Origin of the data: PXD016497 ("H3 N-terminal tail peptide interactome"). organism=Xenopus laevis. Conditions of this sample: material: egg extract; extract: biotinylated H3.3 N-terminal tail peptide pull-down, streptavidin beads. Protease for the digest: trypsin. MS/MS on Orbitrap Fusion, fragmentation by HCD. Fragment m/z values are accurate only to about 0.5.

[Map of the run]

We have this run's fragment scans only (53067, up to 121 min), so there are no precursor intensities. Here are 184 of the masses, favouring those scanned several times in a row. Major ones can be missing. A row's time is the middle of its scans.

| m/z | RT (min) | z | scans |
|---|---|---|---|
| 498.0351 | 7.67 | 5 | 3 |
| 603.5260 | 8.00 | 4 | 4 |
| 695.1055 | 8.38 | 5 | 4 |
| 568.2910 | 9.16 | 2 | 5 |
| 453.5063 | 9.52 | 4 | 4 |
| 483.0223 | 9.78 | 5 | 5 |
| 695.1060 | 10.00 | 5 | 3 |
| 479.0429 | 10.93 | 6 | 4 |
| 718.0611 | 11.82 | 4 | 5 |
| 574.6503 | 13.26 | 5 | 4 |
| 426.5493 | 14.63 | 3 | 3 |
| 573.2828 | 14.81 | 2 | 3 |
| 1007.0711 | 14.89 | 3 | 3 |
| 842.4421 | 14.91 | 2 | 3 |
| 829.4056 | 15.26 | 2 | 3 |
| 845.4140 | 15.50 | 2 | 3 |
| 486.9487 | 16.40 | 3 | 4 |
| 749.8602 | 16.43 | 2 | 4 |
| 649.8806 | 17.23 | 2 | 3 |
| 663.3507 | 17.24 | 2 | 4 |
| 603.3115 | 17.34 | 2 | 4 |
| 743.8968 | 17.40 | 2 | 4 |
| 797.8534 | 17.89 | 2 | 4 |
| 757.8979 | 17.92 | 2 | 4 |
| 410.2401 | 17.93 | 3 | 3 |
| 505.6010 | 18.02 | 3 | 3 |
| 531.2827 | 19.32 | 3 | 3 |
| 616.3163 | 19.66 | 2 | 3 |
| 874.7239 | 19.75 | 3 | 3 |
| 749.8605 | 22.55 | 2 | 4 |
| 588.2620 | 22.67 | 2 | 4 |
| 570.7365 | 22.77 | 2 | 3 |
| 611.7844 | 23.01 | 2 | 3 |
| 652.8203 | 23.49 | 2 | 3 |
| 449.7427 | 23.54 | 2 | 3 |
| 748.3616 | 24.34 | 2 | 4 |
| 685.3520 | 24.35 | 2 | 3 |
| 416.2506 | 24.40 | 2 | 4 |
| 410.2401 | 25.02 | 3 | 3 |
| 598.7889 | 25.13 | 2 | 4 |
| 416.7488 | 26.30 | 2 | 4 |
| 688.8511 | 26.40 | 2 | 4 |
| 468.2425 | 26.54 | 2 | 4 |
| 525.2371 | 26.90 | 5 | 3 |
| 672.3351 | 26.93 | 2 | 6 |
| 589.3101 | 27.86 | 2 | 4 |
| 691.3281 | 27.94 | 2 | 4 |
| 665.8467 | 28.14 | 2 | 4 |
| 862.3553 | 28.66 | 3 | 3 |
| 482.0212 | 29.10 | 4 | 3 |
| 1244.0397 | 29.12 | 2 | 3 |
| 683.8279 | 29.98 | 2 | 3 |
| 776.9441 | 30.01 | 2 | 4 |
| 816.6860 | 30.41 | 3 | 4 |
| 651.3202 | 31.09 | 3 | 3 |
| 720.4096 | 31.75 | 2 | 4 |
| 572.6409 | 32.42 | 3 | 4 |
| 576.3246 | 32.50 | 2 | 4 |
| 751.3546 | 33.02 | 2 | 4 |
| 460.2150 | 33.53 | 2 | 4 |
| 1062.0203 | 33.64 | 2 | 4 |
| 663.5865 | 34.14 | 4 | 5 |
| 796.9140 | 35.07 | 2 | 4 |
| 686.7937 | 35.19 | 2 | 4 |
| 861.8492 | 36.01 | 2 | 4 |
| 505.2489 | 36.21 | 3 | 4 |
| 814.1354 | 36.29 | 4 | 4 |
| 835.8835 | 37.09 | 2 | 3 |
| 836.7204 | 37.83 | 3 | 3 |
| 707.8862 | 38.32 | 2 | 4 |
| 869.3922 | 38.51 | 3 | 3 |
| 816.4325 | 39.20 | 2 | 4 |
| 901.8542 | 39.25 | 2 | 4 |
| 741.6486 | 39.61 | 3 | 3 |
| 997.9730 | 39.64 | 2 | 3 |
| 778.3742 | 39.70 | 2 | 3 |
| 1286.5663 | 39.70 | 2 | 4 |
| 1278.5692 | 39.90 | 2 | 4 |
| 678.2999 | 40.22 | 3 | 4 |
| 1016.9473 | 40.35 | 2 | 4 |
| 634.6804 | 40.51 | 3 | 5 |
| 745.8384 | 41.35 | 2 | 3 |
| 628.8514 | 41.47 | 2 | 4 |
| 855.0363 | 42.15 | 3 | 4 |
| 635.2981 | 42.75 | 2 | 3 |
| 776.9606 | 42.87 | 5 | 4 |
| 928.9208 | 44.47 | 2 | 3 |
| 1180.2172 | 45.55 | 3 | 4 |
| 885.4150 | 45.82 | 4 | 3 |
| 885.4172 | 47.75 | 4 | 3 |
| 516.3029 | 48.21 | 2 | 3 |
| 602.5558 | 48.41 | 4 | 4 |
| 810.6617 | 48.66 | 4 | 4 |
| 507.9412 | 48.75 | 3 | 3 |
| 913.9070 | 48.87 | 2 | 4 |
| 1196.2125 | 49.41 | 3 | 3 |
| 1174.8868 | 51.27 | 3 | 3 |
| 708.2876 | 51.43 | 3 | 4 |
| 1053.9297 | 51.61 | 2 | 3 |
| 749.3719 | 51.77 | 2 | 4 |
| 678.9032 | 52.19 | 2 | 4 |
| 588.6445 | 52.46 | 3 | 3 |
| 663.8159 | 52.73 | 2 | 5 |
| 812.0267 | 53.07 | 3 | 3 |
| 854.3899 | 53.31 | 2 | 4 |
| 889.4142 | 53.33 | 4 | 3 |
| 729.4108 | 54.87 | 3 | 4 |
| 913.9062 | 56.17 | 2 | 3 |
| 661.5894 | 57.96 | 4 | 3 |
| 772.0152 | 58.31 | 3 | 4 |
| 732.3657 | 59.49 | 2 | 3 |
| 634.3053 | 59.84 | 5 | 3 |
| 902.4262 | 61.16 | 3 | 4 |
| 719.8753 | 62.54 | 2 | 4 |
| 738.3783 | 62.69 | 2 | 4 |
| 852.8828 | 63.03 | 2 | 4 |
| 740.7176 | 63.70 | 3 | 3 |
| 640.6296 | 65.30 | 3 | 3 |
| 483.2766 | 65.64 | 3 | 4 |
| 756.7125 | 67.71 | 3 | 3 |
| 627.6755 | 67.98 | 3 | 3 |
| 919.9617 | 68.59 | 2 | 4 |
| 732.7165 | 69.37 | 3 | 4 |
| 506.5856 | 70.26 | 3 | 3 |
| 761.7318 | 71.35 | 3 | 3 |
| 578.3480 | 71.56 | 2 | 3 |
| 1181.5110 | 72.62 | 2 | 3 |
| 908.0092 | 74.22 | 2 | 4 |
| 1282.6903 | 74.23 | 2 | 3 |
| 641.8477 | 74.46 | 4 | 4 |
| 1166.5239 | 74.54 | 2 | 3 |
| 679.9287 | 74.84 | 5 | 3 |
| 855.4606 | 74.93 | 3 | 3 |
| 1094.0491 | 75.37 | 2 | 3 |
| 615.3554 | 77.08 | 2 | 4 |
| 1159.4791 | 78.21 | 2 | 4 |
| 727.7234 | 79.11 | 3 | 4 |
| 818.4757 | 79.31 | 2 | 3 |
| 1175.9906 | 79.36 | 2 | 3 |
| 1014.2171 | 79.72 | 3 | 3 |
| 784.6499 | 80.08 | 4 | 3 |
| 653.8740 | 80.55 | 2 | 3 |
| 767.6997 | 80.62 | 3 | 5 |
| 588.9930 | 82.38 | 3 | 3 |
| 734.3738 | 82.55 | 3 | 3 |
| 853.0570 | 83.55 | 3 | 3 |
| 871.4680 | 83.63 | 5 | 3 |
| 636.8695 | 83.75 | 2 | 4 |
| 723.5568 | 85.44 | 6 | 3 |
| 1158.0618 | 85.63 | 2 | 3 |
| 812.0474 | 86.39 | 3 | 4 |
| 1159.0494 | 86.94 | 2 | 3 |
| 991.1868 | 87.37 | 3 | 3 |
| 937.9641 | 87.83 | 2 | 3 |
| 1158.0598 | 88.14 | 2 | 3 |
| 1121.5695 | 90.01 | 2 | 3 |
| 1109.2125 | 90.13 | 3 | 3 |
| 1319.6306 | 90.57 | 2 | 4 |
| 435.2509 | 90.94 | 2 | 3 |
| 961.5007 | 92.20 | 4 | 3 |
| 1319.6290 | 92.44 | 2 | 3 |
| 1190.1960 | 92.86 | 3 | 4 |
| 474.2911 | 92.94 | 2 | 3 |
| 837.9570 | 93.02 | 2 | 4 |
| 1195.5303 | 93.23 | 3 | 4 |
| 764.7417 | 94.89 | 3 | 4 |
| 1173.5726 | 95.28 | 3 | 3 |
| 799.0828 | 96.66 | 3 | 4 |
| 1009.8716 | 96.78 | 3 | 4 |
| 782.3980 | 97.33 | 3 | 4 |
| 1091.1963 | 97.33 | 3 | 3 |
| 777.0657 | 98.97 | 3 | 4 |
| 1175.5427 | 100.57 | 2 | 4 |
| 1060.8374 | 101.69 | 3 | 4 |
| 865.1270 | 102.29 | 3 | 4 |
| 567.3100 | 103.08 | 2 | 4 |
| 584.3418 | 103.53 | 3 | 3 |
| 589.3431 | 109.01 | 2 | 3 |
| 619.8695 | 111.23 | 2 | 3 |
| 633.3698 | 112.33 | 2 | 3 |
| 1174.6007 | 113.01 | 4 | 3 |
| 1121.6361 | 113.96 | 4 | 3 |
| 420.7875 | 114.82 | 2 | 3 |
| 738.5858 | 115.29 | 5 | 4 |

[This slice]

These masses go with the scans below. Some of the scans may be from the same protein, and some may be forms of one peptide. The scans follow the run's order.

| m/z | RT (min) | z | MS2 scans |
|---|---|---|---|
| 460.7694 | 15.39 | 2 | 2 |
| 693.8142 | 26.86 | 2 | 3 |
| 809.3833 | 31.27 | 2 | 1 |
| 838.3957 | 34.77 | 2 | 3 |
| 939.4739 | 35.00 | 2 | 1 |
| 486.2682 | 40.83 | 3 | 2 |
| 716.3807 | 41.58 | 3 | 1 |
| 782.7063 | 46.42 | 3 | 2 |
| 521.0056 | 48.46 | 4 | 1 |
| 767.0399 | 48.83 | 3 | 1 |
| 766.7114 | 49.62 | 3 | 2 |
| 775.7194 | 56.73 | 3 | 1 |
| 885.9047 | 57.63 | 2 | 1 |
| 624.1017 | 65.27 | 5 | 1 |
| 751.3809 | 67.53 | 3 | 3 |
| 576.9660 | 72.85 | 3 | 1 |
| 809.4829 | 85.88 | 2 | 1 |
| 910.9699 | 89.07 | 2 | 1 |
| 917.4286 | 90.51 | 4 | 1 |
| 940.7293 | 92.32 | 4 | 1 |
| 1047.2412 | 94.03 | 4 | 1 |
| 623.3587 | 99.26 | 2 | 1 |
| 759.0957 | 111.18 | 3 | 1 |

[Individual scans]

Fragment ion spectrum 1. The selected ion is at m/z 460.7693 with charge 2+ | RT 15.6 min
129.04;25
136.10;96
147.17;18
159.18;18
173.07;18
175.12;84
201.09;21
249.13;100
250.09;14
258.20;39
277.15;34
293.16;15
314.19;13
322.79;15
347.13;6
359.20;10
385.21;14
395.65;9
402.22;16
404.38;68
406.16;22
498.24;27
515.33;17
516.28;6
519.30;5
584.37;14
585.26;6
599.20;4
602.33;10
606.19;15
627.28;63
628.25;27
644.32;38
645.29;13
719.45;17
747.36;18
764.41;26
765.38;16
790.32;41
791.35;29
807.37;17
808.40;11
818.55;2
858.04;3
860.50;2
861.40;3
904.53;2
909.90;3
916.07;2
Hits:
#1 LYKNVQR (prob. 75%)
From: Tubulin--tyrosine ligase-like protein 5 (XELAEV_18039467mg, A0A974C7U5), if the peptide is right
Matched peaks:
ion	m/z
imm(Y)	136.10
y1	175.12
a2	249.13
b2	277.15
y5(2+)	322.79
y3-NH3	385.21
y3	402.22
y6(2+)	404.38
y4-H2O	498.24
b4	519.30
y5	644.32
y5 iso1	645.29
y6	807.37

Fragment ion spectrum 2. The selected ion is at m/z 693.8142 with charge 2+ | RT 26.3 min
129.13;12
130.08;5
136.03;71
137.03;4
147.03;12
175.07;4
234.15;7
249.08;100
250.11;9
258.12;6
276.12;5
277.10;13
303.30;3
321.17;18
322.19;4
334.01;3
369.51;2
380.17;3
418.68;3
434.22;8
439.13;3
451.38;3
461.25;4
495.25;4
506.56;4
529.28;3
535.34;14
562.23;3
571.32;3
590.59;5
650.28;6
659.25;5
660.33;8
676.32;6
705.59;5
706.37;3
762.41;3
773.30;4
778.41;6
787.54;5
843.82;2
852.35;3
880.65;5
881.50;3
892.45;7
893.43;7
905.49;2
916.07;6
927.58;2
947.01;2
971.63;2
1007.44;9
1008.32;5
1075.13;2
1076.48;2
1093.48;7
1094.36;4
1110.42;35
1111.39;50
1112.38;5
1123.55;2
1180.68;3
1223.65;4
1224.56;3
Hits:
#1 YICDNQDTISSK (prob. 99%)
From: Albumin (ALB, P02769, Bos taurus), a common contaminant
Matched peaks:
ion	m/z
y1-H2O	129.13
y1	147.03
y2	234.15
a2	249.08
b2	277.10
y3	321.17
b3	380.17
y4	434.22
b4	495.25
y5	535.34
y6	650.28
y7	778.41
b7	852.35
y8	892.45
y9	1007.44
y9 iso1	1008.32
y10-NH3	1093.48
y10-NH3 iso1	1094.36
y10	1110.42

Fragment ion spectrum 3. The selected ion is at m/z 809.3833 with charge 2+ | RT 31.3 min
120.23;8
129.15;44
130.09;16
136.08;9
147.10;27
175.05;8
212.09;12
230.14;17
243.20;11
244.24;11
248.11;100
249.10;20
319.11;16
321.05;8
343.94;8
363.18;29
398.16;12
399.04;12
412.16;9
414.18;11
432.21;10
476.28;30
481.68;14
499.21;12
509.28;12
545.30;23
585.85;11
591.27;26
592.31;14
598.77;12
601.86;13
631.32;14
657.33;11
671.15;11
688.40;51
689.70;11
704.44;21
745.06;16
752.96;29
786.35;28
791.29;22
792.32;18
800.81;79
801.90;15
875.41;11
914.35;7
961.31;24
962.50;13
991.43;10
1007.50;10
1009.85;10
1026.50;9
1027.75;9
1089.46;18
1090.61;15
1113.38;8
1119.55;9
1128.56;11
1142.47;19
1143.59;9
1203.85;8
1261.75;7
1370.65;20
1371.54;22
Hits:
#1 (ac)-AENGDKEQLDLDTK (prob. 99%)
From: Lupus La protein homolog B (ssb-b, P28049)
Matched peaks:
ion	m/z
y1-H2O	129.15
y1	147.10
y2-H2O	230.14
b2	243.20
y2	248.11
y3	363.18
b4	414.18
y4	476.28
y9(2+)	545.30
y5	591.27
y11(2+)	631.32
b6	657.33
y12(2+)	688.40
y6	704.44
y13(2+)	752.96
b7	786.35
b8	914.35
y9	1089.46
y9 iso1	1090.61
b10	1142.47
b10 iso1	1143.59
y11	1261.75
b12	1370.65

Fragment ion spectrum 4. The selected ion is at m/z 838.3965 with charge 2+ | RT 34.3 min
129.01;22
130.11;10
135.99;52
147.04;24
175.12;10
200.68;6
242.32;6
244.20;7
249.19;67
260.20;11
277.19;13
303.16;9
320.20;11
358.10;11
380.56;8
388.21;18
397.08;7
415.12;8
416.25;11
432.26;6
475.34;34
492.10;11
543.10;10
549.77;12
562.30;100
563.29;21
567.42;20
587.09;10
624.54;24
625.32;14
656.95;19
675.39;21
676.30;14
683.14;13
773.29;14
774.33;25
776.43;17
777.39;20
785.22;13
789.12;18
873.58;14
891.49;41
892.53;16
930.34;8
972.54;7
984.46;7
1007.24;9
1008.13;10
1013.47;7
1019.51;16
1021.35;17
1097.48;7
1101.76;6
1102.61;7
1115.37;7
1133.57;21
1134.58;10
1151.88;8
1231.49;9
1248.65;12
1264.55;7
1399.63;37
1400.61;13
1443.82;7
Relative to scan 2, this peptide measures about 289.16 Da heavier. The peaks in common include that scan's b2 and y1. Moved by the same mass: scan 2's y10 to 1399.63 (y12 here).
Hits:
#1 YIC(triox)DNQDTISSKLK (prob. 90%)
From: Albumin (ALB, P02769, Bos taurus), a common contaminant
Matched peaks:
ion	m/z
y1-H2O	129.01
y1	147.04
a2	249.19
y2	260.20
b2	277.19
y3	388.21
y4	475.34
b4	543.10
y5	562.30
y5 iso1	563.29
y10(2+)	567.42
y6	675.39
y7	776.43
b6	785.22
y8	891.49
y8 iso1	892.53
b8-NH3	984.46
y9	1019.51
b9-NH3	1097.48
y10	1133.57
y10 iso1	1134.58
y11-NH3	1231.49
y11	1248.65
y12	1399.63
y12 iso1	1400.61

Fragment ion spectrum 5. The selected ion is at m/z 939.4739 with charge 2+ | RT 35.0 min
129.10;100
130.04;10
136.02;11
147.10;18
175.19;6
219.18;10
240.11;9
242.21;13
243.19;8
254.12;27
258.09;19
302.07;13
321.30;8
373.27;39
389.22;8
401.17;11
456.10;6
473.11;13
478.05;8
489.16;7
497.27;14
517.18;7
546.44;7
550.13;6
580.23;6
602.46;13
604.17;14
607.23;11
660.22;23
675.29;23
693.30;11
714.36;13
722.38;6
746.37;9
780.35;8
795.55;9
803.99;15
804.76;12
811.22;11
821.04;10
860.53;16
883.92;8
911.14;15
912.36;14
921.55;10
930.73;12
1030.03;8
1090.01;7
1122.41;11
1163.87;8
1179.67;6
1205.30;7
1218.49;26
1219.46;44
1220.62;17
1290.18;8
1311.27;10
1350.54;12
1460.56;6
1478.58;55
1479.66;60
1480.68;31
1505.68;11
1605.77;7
Hits:
#1 GTIKPYPNFNAADDVQK (prob. 99%)
From: Annexin (anxa4.L, Q90X16)
Matched peaks:
ion	m/z
y1-H2O	129.10
imm(Y)	136.02
y1	147.10
b3-H2O	254.12
y2-NH3	258.09
y4	489.16
b5	497.27
b11(2+)	602.46
y5	604.17
b6	660.22
y6	675.29
y7	746.37
y14(2+)	803.99
y15(2+) or y8	860.53
y16(2+)	911.14
precursor-H2O(2+)	930.73
y11	1218.49
y13-H2O	1460.56
y13	1478.58
y13 iso1	1479.66

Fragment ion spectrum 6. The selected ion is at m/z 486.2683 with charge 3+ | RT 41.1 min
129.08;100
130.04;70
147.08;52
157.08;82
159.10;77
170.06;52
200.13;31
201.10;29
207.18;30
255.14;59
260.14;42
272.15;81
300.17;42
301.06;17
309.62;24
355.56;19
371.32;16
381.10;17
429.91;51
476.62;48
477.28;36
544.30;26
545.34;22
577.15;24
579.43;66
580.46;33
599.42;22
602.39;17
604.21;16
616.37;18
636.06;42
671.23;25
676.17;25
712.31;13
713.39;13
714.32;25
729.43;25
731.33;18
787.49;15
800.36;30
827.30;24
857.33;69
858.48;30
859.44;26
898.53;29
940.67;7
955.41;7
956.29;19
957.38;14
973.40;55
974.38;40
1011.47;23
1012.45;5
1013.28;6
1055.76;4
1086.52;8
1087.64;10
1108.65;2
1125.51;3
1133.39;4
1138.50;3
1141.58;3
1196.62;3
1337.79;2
Hits:
#1 WLAIDANARGEIK (prob. 99%)
From: a variant or close relative of Importin subunit beta (kpnb1, P52297)
Matched peaks:
ion	m/z
y1-H2O	129.08
y1	147.08
imm(W)	159.10
y2	260.14
a2	272.15
b2	300.17
b3 or y3-H2O	371.32
y8(2+)	429.91
y10(2+)	544.30
y11(2+)	579.43
b11(2+) or b5	599.42
y5	602.39
y12(2+)	636.06
y7	787.49
y9-H2O	955.41
y9	973.40
y9 iso1	974.38
b9	1011.47
b9 iso1	1012.45
y10	1086.52

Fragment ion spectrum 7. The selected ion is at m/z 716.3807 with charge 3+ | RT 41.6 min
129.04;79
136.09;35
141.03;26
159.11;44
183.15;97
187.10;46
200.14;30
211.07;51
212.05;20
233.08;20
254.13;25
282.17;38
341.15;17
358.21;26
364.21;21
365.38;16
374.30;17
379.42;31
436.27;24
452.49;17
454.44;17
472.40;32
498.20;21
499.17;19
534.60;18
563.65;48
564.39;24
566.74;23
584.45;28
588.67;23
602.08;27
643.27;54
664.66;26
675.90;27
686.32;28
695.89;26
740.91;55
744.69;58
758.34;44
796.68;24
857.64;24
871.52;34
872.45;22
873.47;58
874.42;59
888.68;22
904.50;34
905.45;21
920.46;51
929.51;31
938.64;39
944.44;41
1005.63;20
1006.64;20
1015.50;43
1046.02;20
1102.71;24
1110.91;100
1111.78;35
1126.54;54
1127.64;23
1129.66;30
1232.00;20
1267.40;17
Compared with scan 5, the neutral mass is about 269.19 Da heavier. Shared peaks include scan 5's b11(2+). Shifted by that mass, divided by the ion's charge: that scan's y4 to 758.34 (y6 here), y5 to 873.47 (y7 here), y6 to 944.44 (y8 here), y7 to 1015.50 (y9 here), y14(2+) to 938.64 (y16(2+) here).
Hits:
#1 GTIKPYPNFNAADDVQKLR (prob. 99%)
From: Annexin (anxa4.L, Q90X16)
Matched peaks:
ion	m/z
imm(Y)	136.09
b2-H2O	141.03
b2	159.11
b3-H2O	254.13
b7(2+)	379.42
b8(2+)	436.27
b10(2+)	566.74
b11(2+)	602.08
y5	643.27
b13-H2O(2+)	686.32
y13(2+)	744.69
y6	758.34
b16-H2O(2+)	857.64
b8	871.52
b8 iso1	872.45
y7	873.47
y15(2+)	874.42
y16(2+)	938.64
y8	944.44
y9	1015.50
y18(2+)	1046.02
y10	1129.66

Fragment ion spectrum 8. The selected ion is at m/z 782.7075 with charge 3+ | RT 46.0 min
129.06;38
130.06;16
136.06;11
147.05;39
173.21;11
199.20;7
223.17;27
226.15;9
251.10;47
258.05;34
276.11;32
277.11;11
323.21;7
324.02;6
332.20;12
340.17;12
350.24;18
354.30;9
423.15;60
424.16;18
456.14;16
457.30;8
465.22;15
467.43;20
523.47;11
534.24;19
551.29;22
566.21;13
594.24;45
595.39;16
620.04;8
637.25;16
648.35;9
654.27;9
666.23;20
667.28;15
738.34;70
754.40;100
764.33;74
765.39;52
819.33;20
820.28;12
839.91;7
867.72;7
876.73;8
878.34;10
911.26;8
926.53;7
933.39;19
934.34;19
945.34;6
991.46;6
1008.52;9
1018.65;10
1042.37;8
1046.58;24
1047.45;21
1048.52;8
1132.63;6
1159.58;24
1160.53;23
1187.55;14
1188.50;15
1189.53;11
Hits:
#1 HLVDEPQNLIKQNC(triox)DQFEK (prob. 90%)
From: Albumin (ALB, P02769, Bos taurus), a common contaminant
Matched peaks:
ion	m/z
y1-H2O	129.06
y1	147.05
a2	223.17
b2	251.10
y2-H2O	258.05
y2	276.11
b3-H2O	332.20
b3	350.24
y3	423.15
y3 iso1	424.16
b4	465.22
b8(2+)	467.43
y4-NH3	534.24
y4	551.29
a5	566.21
b5 or y9(2+)	594.24
y5-H2O	648.35
y5	666.23
y12(2+)	764.33
b7	819.33
b7 iso1	820.28
y14-H2O(2+)	867.72
y14(2+)	876.73
b8	933.39
y8-NH3	1042.37
b9	1046.58
b10	1159.58
y9	1187.55

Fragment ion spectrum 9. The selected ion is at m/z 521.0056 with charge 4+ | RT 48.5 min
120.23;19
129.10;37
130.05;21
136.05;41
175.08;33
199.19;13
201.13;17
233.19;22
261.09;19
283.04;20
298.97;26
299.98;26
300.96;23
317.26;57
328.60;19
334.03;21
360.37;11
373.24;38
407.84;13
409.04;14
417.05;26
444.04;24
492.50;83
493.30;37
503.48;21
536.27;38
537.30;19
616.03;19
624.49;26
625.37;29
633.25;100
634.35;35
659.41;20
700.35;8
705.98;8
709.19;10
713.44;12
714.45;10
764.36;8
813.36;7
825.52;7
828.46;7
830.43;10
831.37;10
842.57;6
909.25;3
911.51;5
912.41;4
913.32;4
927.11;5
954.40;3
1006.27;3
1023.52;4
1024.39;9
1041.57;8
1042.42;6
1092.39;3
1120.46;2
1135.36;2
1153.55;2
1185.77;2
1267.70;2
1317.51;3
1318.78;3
Hits:
#1 EKDKDPEAQFEMPYVVR (prob. 99%)
From: Protein arginine N-methyltransferase 5 (prmt5.L, Q2VPH9)
Matched peaks:
ion	m/z
imm(Y)	136.05
y1	175.08
y5(2+)	317.26
y3	373.24
y4	536.27
y5	633.25
y5 iso1	634.35
b11(2+)	659.41
b6	713.44
y6	764.36
b16(2+)	954.40
b9-NH3	1024.39
b9	1041.57
b9 iso1	1042.42
b11	1317.51

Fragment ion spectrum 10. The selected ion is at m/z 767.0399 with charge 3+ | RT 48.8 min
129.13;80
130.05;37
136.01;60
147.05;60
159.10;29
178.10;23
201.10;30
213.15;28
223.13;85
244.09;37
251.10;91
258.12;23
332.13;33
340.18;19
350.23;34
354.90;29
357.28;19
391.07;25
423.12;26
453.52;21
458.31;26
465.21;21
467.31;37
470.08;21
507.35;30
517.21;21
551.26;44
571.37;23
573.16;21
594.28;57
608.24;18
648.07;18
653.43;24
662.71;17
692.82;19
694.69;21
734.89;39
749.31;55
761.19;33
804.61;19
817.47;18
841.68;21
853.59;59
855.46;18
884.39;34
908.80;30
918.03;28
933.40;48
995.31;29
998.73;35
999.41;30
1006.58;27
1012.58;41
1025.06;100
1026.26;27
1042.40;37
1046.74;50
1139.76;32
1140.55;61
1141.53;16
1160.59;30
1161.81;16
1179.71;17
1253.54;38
Relative to scan 8, this peptide measures about 47.00 Da lighter. Shared peaks include scan 8's b2, b3, b4, b8, b8(2+), y1, y3 and y4. Shifted by that mass, divided by the ion's charge: that scan's y9 to 1140.55, y14(2+) to 853.59.
Hits:
#1 HLVDEPQNLIKQN(deam)CDQFEK (prob. 80%)
#2 HLVDEPQNLIKQ(deam)NCDQFEK (prob. 10%)
The doubt is over which residue is modified.
From: Albumin (ALB, P02769, Bos taurus), a common contaminant
Matched peaks, taking the likeliest candidate:
ion	m/z
y1-H2O	129.13
y1	147.05
a2	223.13
b2	251.10
y2-H2O	258.12
b3	350.23
y3	423.12
b4	465.21
b8(2+)	467.31
y4	551.26
b5	594.28
precursor-H2O(3+)	761.19
b14(2+)	817.47
y14(2+)	853.59
y7	884.39
y15(2+)	918.03
b8	933.40
y8-NH3	995.31
b17(2+)	1012.58
y17(2+)	1025.06
y9	1140.55
y9 iso1	1141.53
y10	1253.54

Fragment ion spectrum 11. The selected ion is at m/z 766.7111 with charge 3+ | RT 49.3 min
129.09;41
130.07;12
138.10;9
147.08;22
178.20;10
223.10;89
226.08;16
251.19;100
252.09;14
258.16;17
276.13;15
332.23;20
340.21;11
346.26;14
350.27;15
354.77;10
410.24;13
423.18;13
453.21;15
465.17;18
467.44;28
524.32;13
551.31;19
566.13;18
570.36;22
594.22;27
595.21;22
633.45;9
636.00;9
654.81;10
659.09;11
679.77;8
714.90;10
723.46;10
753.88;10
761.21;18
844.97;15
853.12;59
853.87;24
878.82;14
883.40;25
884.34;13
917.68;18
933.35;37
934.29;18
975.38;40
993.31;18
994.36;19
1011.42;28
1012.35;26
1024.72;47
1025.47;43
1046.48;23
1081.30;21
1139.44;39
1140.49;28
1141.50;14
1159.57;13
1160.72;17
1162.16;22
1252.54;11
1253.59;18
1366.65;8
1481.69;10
Compared with scan 8, this peptide measures about 47.99 Da lighter. Shared peaks include scan 8's b8, b8(2+), b9, b10, y1, y2, y3 and y4. Shifted by that mass, divided by the ion's charge: scan 8's y9 to 1139.44, y14(2+) to 853.12.
Hits:
#1 HLVDEPQNLIKQNCDQFEK (prob. 99%)
From: Albumin (ALB, P02769, Bos taurus), a common contaminant
Matched peaks:
ion	m/z
y1-H2O	129.09
y1	147.08
a2	223.10
b2	251.19
y2-H2O	258.16
y2	276.13
b6(2+)	346.26
b3	350.27
b7(2+)	410.24
y3	423.18
b4	465.17
b8(2+)	467.44
y4	551.31
y9(2+)	570.36
b5	594.22
y14(2+)	853.12
y7	883.40
y7 iso1	884.34
y15(2+)	917.68
b8	933.35
b8 iso1	934.29
y16(2+)	975.38
y8-NH3	994.36
y8	1011.42
y17(2+)	1024.72
b9	1046.48
y18(2+)	1081.30
y9	1139.44
y9 iso1	1140.49
b10	1159.57
y10	1252.54

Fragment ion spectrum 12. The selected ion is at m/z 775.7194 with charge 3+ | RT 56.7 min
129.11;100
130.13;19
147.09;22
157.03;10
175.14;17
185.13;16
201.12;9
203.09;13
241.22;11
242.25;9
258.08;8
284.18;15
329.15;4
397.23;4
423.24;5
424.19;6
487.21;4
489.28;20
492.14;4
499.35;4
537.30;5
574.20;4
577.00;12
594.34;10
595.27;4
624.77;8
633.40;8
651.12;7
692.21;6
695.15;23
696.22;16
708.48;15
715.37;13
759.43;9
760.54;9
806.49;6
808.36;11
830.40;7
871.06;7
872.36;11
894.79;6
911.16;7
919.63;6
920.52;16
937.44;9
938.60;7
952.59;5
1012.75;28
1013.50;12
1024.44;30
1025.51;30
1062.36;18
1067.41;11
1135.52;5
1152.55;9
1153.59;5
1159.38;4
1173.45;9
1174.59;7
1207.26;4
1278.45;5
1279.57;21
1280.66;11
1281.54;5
Hits:
#1 TTVGKDLDDDLKSELTGNFEK (prob. 99%)
From: Annexin (anxa4.L, Q90X16)
Matched peaks:
ion	m/z
y1-H2O	129.11
y1	147.09
a2	175.14
b2-H2O	185.13
b2	203.09
y2-H2O	258.08
b3-H2O	284.18
y3	423.24
b5	487.21
y4	537.30
y10(2+)	577.00
y5	594.34
y5 iso1	595.27
y11(2+)	633.40
y6 or b13(2+)	695.15
y19(3+)	708.48
b7	715.37
b14(2+)	759.43
y7	808.36
b8	830.40
b17(2+)	894.79
y8	937.44
y8 iso1	938.60
y18(2+)	1012.75
y9	1024.44
b19(2+)	1025.51
y19(2+)	1062.36
y10-NH3	1135.52
y10	1152.55
y10 iso1	1153.59
b11	1173.45
b11 iso1	1174.59

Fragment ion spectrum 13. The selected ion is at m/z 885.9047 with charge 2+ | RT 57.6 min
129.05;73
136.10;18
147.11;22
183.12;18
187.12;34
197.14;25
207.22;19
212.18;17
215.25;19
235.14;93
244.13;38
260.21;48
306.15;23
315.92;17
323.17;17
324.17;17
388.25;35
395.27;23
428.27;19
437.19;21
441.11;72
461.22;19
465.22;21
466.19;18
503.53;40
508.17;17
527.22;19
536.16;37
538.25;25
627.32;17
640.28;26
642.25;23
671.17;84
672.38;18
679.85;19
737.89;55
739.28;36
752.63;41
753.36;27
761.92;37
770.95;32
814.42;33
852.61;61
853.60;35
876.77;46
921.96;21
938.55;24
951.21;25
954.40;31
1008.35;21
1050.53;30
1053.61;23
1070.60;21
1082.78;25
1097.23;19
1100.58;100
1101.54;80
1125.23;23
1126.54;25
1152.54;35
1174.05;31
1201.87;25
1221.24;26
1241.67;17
Hits:
#1 DDPHAC(diox)YSTVFDKLK (prob. 90%)
From: Albumin (ALB, P02769, Bos taurus), a common contaminant
Matched peaks:
ion	m/z
y1-H2O	129.05
imm(Y)	136.10
y1	147.11
y2	260.21
y3	388.25
a4	437.19
b4	465.22
a5	508.17
b5	536.16
b6	671.17
y13(2+)	770.95
precursor-H2O(2+)	876.77
y9	1100.58
y9 iso1	1101.54

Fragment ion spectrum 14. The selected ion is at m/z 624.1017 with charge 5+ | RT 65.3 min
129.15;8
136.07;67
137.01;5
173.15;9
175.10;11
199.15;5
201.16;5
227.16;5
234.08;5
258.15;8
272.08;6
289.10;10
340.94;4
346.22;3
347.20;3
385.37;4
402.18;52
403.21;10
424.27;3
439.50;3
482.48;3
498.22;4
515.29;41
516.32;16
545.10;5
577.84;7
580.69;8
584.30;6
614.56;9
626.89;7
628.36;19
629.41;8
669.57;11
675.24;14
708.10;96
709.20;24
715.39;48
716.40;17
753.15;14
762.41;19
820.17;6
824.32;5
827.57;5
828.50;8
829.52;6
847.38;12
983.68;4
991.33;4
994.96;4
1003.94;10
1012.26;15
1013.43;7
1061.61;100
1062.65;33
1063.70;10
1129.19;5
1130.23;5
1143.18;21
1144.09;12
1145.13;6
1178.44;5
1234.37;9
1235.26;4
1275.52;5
Hits:
#1 VGTRCCTKPESERMPCTEDYLSLILNR selected as M+2 (prob. 90%)
From: Albumin (ALB, P02769, Bos taurus), a common contaminant
Matched peaks:
ion	m/z
a2	129.15
imm(Y)	136.07
y1	175.10
y2-NH3	272.08
y2	289.10
y3	402.18
y3 iso1	403.21
y4-NH3	498.22
y4	515.29
y4 iso1	516.32
y5	628.36
y5 iso1	629.41
y6	715.39
y6 iso1	716.40
y7	828.50

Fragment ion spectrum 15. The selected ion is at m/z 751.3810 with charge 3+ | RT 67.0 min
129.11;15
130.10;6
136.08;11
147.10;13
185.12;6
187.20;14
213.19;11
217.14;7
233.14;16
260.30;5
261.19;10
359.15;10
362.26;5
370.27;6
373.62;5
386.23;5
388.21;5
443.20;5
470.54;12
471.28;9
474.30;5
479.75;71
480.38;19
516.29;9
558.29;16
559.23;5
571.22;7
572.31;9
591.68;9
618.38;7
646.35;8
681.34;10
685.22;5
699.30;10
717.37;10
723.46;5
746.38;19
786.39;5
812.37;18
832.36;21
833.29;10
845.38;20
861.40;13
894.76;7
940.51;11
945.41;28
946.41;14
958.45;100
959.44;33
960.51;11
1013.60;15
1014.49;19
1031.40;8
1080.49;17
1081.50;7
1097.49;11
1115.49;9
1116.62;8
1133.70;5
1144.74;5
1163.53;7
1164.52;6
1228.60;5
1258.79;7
Hits:
#1 LFTFHADIC(diox)TLPDTEKQIK (prob. 85%)
From: Albumin (ALB, P02769, Bos taurus), a common contaminant
Matched peaks:
ion	m/z
y1-H2O	129.11
y1	147.10
a2	233.14
b2	261.19
b6(2+)	359.15
b3	362.26
y3-H2O	370.27
y6(2+)	373.62
y3	388.21
y12(3+)	474.30
y8(2+)	479.75
y4	516.29
b10(2+)	591.68
a5	618.38
b5	646.35
b6-H2O	699.30
b6	717.37
y6	746.38
b7	832.36
b7 iso1	833.29
y7	861.40
y8-H2O	940.51
b8	945.41
b8 iso1	946.41
y8	958.45
y8 iso1	959.44
b9	1080.49
b9 iso1	1081.50
b10-H2O	1163.53
b10-H2O iso1	1164.52

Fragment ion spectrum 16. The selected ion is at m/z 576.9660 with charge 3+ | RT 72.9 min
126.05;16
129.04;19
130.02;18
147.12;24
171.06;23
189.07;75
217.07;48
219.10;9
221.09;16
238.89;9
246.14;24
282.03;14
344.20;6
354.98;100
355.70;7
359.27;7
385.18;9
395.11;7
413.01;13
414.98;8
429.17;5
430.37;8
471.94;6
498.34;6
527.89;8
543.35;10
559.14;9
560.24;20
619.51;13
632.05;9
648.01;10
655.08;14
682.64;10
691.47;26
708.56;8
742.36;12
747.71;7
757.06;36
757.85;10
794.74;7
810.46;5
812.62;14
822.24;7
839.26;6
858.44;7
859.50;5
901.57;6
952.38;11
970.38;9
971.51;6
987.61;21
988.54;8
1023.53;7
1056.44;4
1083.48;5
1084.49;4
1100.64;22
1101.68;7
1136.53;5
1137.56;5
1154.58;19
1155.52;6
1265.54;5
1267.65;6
Hits:
#1 SEMSGHLEDSLLAIVK (prob. 99%)
From: Annexin (anxa4.L, Q90X16)
Matched peaks:
ion	m/z
y1-H2O	129.04
y1	147.12
a2	189.07
b2	217.07
y2	246.14
y3	359.27
y4	430.37
y5	543.35
y11(2+)	619.51
y12(2+)	648.01
y13(2+)	691.47
b7 or b14(2+)	742.36
y14(2+)	757.06
y15-H2O(2+)	812.62
y8	858.44
y9	987.61
y9 iso1	988.54
y10	1100.64
y10 iso1	1101.68

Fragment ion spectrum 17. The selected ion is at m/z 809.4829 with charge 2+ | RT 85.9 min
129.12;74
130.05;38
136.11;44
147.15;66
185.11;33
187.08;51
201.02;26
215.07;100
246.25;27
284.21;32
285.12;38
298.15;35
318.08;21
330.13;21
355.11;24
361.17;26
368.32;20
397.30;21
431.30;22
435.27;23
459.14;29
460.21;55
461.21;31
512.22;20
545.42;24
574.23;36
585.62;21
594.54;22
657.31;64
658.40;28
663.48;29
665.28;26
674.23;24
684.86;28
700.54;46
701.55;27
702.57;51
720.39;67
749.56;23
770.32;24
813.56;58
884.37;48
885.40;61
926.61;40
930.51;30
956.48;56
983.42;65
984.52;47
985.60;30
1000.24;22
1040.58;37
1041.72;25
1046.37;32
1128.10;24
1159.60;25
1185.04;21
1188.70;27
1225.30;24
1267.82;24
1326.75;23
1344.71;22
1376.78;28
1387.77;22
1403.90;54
Hits:
#1 LTTDFNIILQALKK (prob. 99%)
From: Lupus La protein homolog B (ssb-b, P28049)
Matched peaks:
ion	m/z
y1-H2O	129.12
y1	147.15
a2	187.08
b2	215.07
b3-H2O	298.15
b4	431.30
y4	459.14
y10(2+)	594.54
b6-H2O	674.23
y6	700.54
y6 iso1	701.55
y12(2+)	702.57
y7	813.56
y8	926.61
y9	1040.58
y9 iso1	1041.72
b10	1159.60
b12-NH3	1326.75
y12	1403.90

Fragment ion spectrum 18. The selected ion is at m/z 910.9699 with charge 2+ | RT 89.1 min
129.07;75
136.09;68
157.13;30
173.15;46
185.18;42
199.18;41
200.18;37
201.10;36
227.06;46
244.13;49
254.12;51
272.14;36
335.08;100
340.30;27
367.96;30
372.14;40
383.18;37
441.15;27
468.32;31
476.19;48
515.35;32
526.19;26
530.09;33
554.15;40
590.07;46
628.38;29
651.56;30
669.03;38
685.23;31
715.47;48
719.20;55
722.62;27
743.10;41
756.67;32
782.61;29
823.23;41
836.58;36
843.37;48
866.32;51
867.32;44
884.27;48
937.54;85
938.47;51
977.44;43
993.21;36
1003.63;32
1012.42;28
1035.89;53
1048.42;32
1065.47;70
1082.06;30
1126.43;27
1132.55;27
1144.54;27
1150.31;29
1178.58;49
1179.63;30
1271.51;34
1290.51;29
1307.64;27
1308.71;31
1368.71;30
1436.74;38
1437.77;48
Hits:
#1 IASIEEIQAFENELSK (prob. 99%)
From: Phospholipase A-2-activating protein (plaa, Q6GM65)
Matched peaks:
ion	m/z
y1-H2O	129.07
a2	157.13
b2	185.18
a3	244.13
b3-H2O	254.12
b3	272.14
y4	476.19
y5 or y10(2+)	590.07
y6	719.20
y7	866.32
b8	884.27
y8	937.54
y8 iso1	938.47
y9	1065.47
y10	1178.58
y10 iso1	1179.63
y11-NH3	1290.51
y11	1307.64
y12	1436.74

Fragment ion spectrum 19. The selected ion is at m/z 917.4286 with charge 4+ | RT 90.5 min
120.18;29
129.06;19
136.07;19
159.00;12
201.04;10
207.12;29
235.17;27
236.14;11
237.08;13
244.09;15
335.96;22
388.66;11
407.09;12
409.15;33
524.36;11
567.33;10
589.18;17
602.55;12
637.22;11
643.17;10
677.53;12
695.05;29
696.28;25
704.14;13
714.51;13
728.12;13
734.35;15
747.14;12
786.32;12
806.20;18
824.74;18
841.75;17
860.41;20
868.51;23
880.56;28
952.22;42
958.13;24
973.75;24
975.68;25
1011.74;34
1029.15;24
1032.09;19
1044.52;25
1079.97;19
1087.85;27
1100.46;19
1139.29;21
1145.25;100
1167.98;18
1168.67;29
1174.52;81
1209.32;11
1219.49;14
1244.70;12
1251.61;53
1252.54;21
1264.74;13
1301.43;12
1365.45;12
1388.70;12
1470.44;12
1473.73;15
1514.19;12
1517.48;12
Hits:
#1 FSGDLDNMTSREDLHALFQTHGEIEWIDFSR (prob. 99%)
From: Lupus La protein homolog B (ssb-b, P28049)
Matched peaks:
ion	m/z
imm(F)	120.18
imm(W)	159.00
a2	207.12
b2	235.17
y2-H2O	244.09
b4	407.09
y3	409.15
y4	524.36
y5	637.22
b12(2+)	677.53
y11(2+)	695.05
b21(3+) or y6-NH3	806.20
b17(2+) or y7	952.22
y24(3+)	973.75
y25(3+)	1011.74
y27(3+)	1087.85
y18(2+)	1100.46
y29(3+)	1145.25
y10	1251.61
y10 iso1	1252.54
y11	1388.70

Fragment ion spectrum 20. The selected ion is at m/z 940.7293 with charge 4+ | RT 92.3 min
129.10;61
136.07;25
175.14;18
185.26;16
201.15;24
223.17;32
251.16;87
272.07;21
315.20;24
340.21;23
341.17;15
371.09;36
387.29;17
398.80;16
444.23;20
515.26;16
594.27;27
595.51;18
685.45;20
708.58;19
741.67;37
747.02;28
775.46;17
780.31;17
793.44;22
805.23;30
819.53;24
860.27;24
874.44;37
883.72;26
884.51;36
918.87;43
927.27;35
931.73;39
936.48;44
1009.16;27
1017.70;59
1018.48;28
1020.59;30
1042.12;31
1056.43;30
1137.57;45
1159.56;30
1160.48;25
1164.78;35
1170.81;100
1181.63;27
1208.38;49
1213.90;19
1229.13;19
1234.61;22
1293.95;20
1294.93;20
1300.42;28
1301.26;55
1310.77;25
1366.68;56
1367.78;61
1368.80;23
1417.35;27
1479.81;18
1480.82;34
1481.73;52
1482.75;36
Hits:
#1 HLVDEPQNLIKQNCDQFEKLGEYGFQNALIVR selected as M+1 (prob. 80%)
#2 HLVDEPQNLIKQNCDQFEKLGEYGFQ(deam)NALIVR (prob. 10%)
The 1 Da shift has two readings: isotope or deamidation.
From: Albumin (ALB, P02769, Bos taurus), a common contaminant
Matched peaks, taking the likeliest candidate:
ion	m/z
imm(Y)	136.07
y1	175.14
a2	223.17
b2	251.16
y3	387.29
b5	594.27
y6	685.45
b12(2+)	708.58
b7	819.53
b15(2+)	874.44
y9	1017.70
y29(3+)	1137.57
b10	1159.56
b10 iso1	1160.48
y31(3+)	1208.38
y12	1366.68
y13	1479.81

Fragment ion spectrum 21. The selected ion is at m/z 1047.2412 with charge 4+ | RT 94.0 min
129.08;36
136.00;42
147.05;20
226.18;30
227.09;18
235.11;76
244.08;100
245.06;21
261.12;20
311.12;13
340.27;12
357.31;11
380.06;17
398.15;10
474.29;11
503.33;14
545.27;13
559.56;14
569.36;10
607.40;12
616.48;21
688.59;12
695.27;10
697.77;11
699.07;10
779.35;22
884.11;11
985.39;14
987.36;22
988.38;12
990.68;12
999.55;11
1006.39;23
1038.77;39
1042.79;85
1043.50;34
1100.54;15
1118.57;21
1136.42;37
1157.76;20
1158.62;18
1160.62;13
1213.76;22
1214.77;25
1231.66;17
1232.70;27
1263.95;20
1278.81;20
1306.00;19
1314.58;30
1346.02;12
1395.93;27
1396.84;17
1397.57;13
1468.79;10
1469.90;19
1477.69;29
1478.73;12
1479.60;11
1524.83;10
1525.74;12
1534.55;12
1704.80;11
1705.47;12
Hits:
#1 HPYFYAPELLYYANKYNGVFQECCQAEDKGACLLPK (prob. 90%)
From: Albumin (ALB, P02769, Bos taurus), a common contaminant
Matched peaks:
ion	m/z
y1-H2O	129.08
imm(Y)	136.00
y1	147.05
y2-H2O	226.18
b2	235.11
y2	244.08
y3-NH3	340.27
y3	357.31
b3	398.15
b8(2+)	503.33
b4	545.27
b10(2+)	616.48
b11(2+)	697.77
b6	779.35
b8-H2O	987.36
b8-H2O iso1	988.38
b26(3+)	1038.77
precursor-H2O(4+)	1042.79
b9-H2O	1100.54
b9	1118.57
y30(3+)	1136.42
y32(3+)	1214.77
b10	1231.66
y33(3+)	1263.95
y27-H2O(2+)	1525.74
y27(2+)	1534.55
y30(2+)	1704.80

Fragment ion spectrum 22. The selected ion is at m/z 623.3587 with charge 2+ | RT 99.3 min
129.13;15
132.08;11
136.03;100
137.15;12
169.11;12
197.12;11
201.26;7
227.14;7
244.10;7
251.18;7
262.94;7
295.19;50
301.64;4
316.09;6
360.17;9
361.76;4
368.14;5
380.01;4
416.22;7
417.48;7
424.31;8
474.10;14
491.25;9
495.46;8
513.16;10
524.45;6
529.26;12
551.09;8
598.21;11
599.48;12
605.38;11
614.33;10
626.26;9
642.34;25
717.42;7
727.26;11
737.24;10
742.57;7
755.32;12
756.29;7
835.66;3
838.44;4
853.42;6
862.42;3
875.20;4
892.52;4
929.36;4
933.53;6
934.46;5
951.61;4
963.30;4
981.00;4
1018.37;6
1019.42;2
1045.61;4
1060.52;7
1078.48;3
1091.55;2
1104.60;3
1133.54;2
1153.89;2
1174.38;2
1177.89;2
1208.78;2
Hits:
#1 LLTGQEIPVYL (prob. 99%)
From: Amyloid-beta A4 precursor protein-binding family A member 3 (apba3.S, A0A1L8HMX8)
Matched peaks:
ion	m/z
y1	132.08
imm(Y)	136.03
b2	227.14
y2	295.19
b4-NH3	368.14
y4	491.25
b5	513.16
b6	642.34
b7	755.32
b7 iso1	756.29
b9-H2O	933.53
b9	951.61

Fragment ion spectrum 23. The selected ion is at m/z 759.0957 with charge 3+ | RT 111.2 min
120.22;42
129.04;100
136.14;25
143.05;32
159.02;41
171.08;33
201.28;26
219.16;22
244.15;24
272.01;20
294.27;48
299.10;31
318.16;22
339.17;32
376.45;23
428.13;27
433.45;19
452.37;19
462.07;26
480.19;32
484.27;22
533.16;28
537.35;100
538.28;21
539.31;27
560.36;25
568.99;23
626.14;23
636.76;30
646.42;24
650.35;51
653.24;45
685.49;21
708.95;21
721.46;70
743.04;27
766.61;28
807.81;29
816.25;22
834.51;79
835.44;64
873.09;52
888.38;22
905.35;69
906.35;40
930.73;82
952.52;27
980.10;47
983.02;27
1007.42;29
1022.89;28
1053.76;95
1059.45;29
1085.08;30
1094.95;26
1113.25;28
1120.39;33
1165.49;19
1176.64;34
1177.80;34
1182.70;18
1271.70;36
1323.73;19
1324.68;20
Hits:
#1 SVKPQILSVFGDVALAIGGEFK (prob. 99%)
From: Importin subunit beta (kpnb1, P52297)
Matched peaks:
ion	m/z
imm(F)	120.22
y1-H2O	129.04
a2	159.02
y2	294.27
y4	480.19
y5	537.35
y5 iso1	538.28
y11(2+)	560.36
b12(2+)	636.76
y6	650.35
b6	653.24
y7 or b14(2+)	721.46
b7	766.61
y8	834.51
y9	905.35
y9 iso1	906.35
b9	952.52
b20-NH3(2+) or b20-H2O(2+)	983.02
y21(2+)	1094.95
y12	1176.64
b12	1271.70
y13	1323.73

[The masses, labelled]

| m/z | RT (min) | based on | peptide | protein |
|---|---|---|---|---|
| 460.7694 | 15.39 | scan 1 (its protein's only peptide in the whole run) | LYKNVQR (uncertain) | Tubulin--tyrosine ligase-like protein 5 (A0A974C7U5), if the peptide is right (rests on one peptide) |
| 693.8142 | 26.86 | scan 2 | YICDNQDTISSK | ALB of Bos taurus, a contaminant |
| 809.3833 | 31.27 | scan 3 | (ac)-AENGDKEQLDLDTK | ssb-b |
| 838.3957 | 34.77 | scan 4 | YIC(triox)DNQDTISSKLK | ALB of Bos taurus, a contaminant |
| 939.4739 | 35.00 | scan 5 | GTIKPYPNFNAADDVQK | anxa4.L |
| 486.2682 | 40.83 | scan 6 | WLAIDANARGEIK | a variant or close relative of kpnb1 |
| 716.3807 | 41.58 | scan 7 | GTIKPYPNFNAADDVQKLR | anxa4.L |
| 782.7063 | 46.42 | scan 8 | HLVDEPQNLIKQNC(triox)DQFEK | ALB of Bos taurus, a contaminant |
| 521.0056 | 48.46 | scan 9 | EKDKDPEAQFEMPYVVR | prmt5.L |
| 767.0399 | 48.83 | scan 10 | HLVDEPQNLIKQN(deam)CDQFEK (site uncertain) | ALB of Bos taurus, a contaminant |
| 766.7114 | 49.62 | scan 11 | HLVDEPQNLIKQNCDQFEK | ALB of Bos taurus, a contaminant |
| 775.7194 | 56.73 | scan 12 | TTVGKDLDDDLKSELTGNFEK | anxa4.L |
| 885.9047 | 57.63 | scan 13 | DDPHAC(diox)YSTVFDKLK | ALB of Bos taurus, a contaminant |
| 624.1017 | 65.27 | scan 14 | VGTRCCTKPESERMPCTEDYLSLILNR selected as M+2 | ALB of Bos taurus, a contaminant |
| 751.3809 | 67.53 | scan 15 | LFTFHADIC(diox)TLPDTEKQIK | ALB of Bos taurus, a contaminant |
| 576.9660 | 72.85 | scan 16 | SEMSGHLEDSLLAIVK | anxa4.L |
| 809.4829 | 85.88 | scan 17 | LTTDFNIILQALKK | ssb-b |
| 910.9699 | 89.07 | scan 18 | IASIEEIQAFENELSK | plaa |
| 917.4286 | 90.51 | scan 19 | FSGDLDNMTSREDLHALFQTHGEIEWIDFSR | ssb-b |
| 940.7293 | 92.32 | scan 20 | HLVDEPQNLIKQNCDQFEKLGEYGFQNALIVR selected as M+1 (uncertain) | ALB of Bos taurus, a contaminant |
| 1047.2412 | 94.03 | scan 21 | HPYFYAPELLYYANKYNGVFQECCQAEDKGACLLPK | ALB of Bos taurus, a contaminant |
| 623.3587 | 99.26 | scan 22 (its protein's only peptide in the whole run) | LLTGQEIPVYL | apba3.S (rests on one peptide) |
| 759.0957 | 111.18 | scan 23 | SVKPQILSVFGDVALAIGGEFK | kpnb1 |

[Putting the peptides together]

- Scans 2, 4, 8, 10, 11, 13, 14, 15, 20 and 21: 8 peptides of Albumin (ALB, P02769, Bos taurus), a common contaminant. These scans cover residues 169-204, 286-299, 387-433, 456-482 and 529-547 of its 607 residues.
- Scans 3, 17 and 19: 3 peptides of Lupus La protein homolog B (ssb-b, P28049). These scans cover residues 2-15, 60-73 and 235-265 of its 427 residues.
- Scans 5, 7, 12 and 16: 4 peptides of Annexin (anxa4.L, Q90X16). These scans cover residues 8-26, 60-80 and 228-243 of its 321 residues.
- Scans 6 and 23: 2 peptides of Importin subunit beta (kpnb1, P52297) or of its close relatives.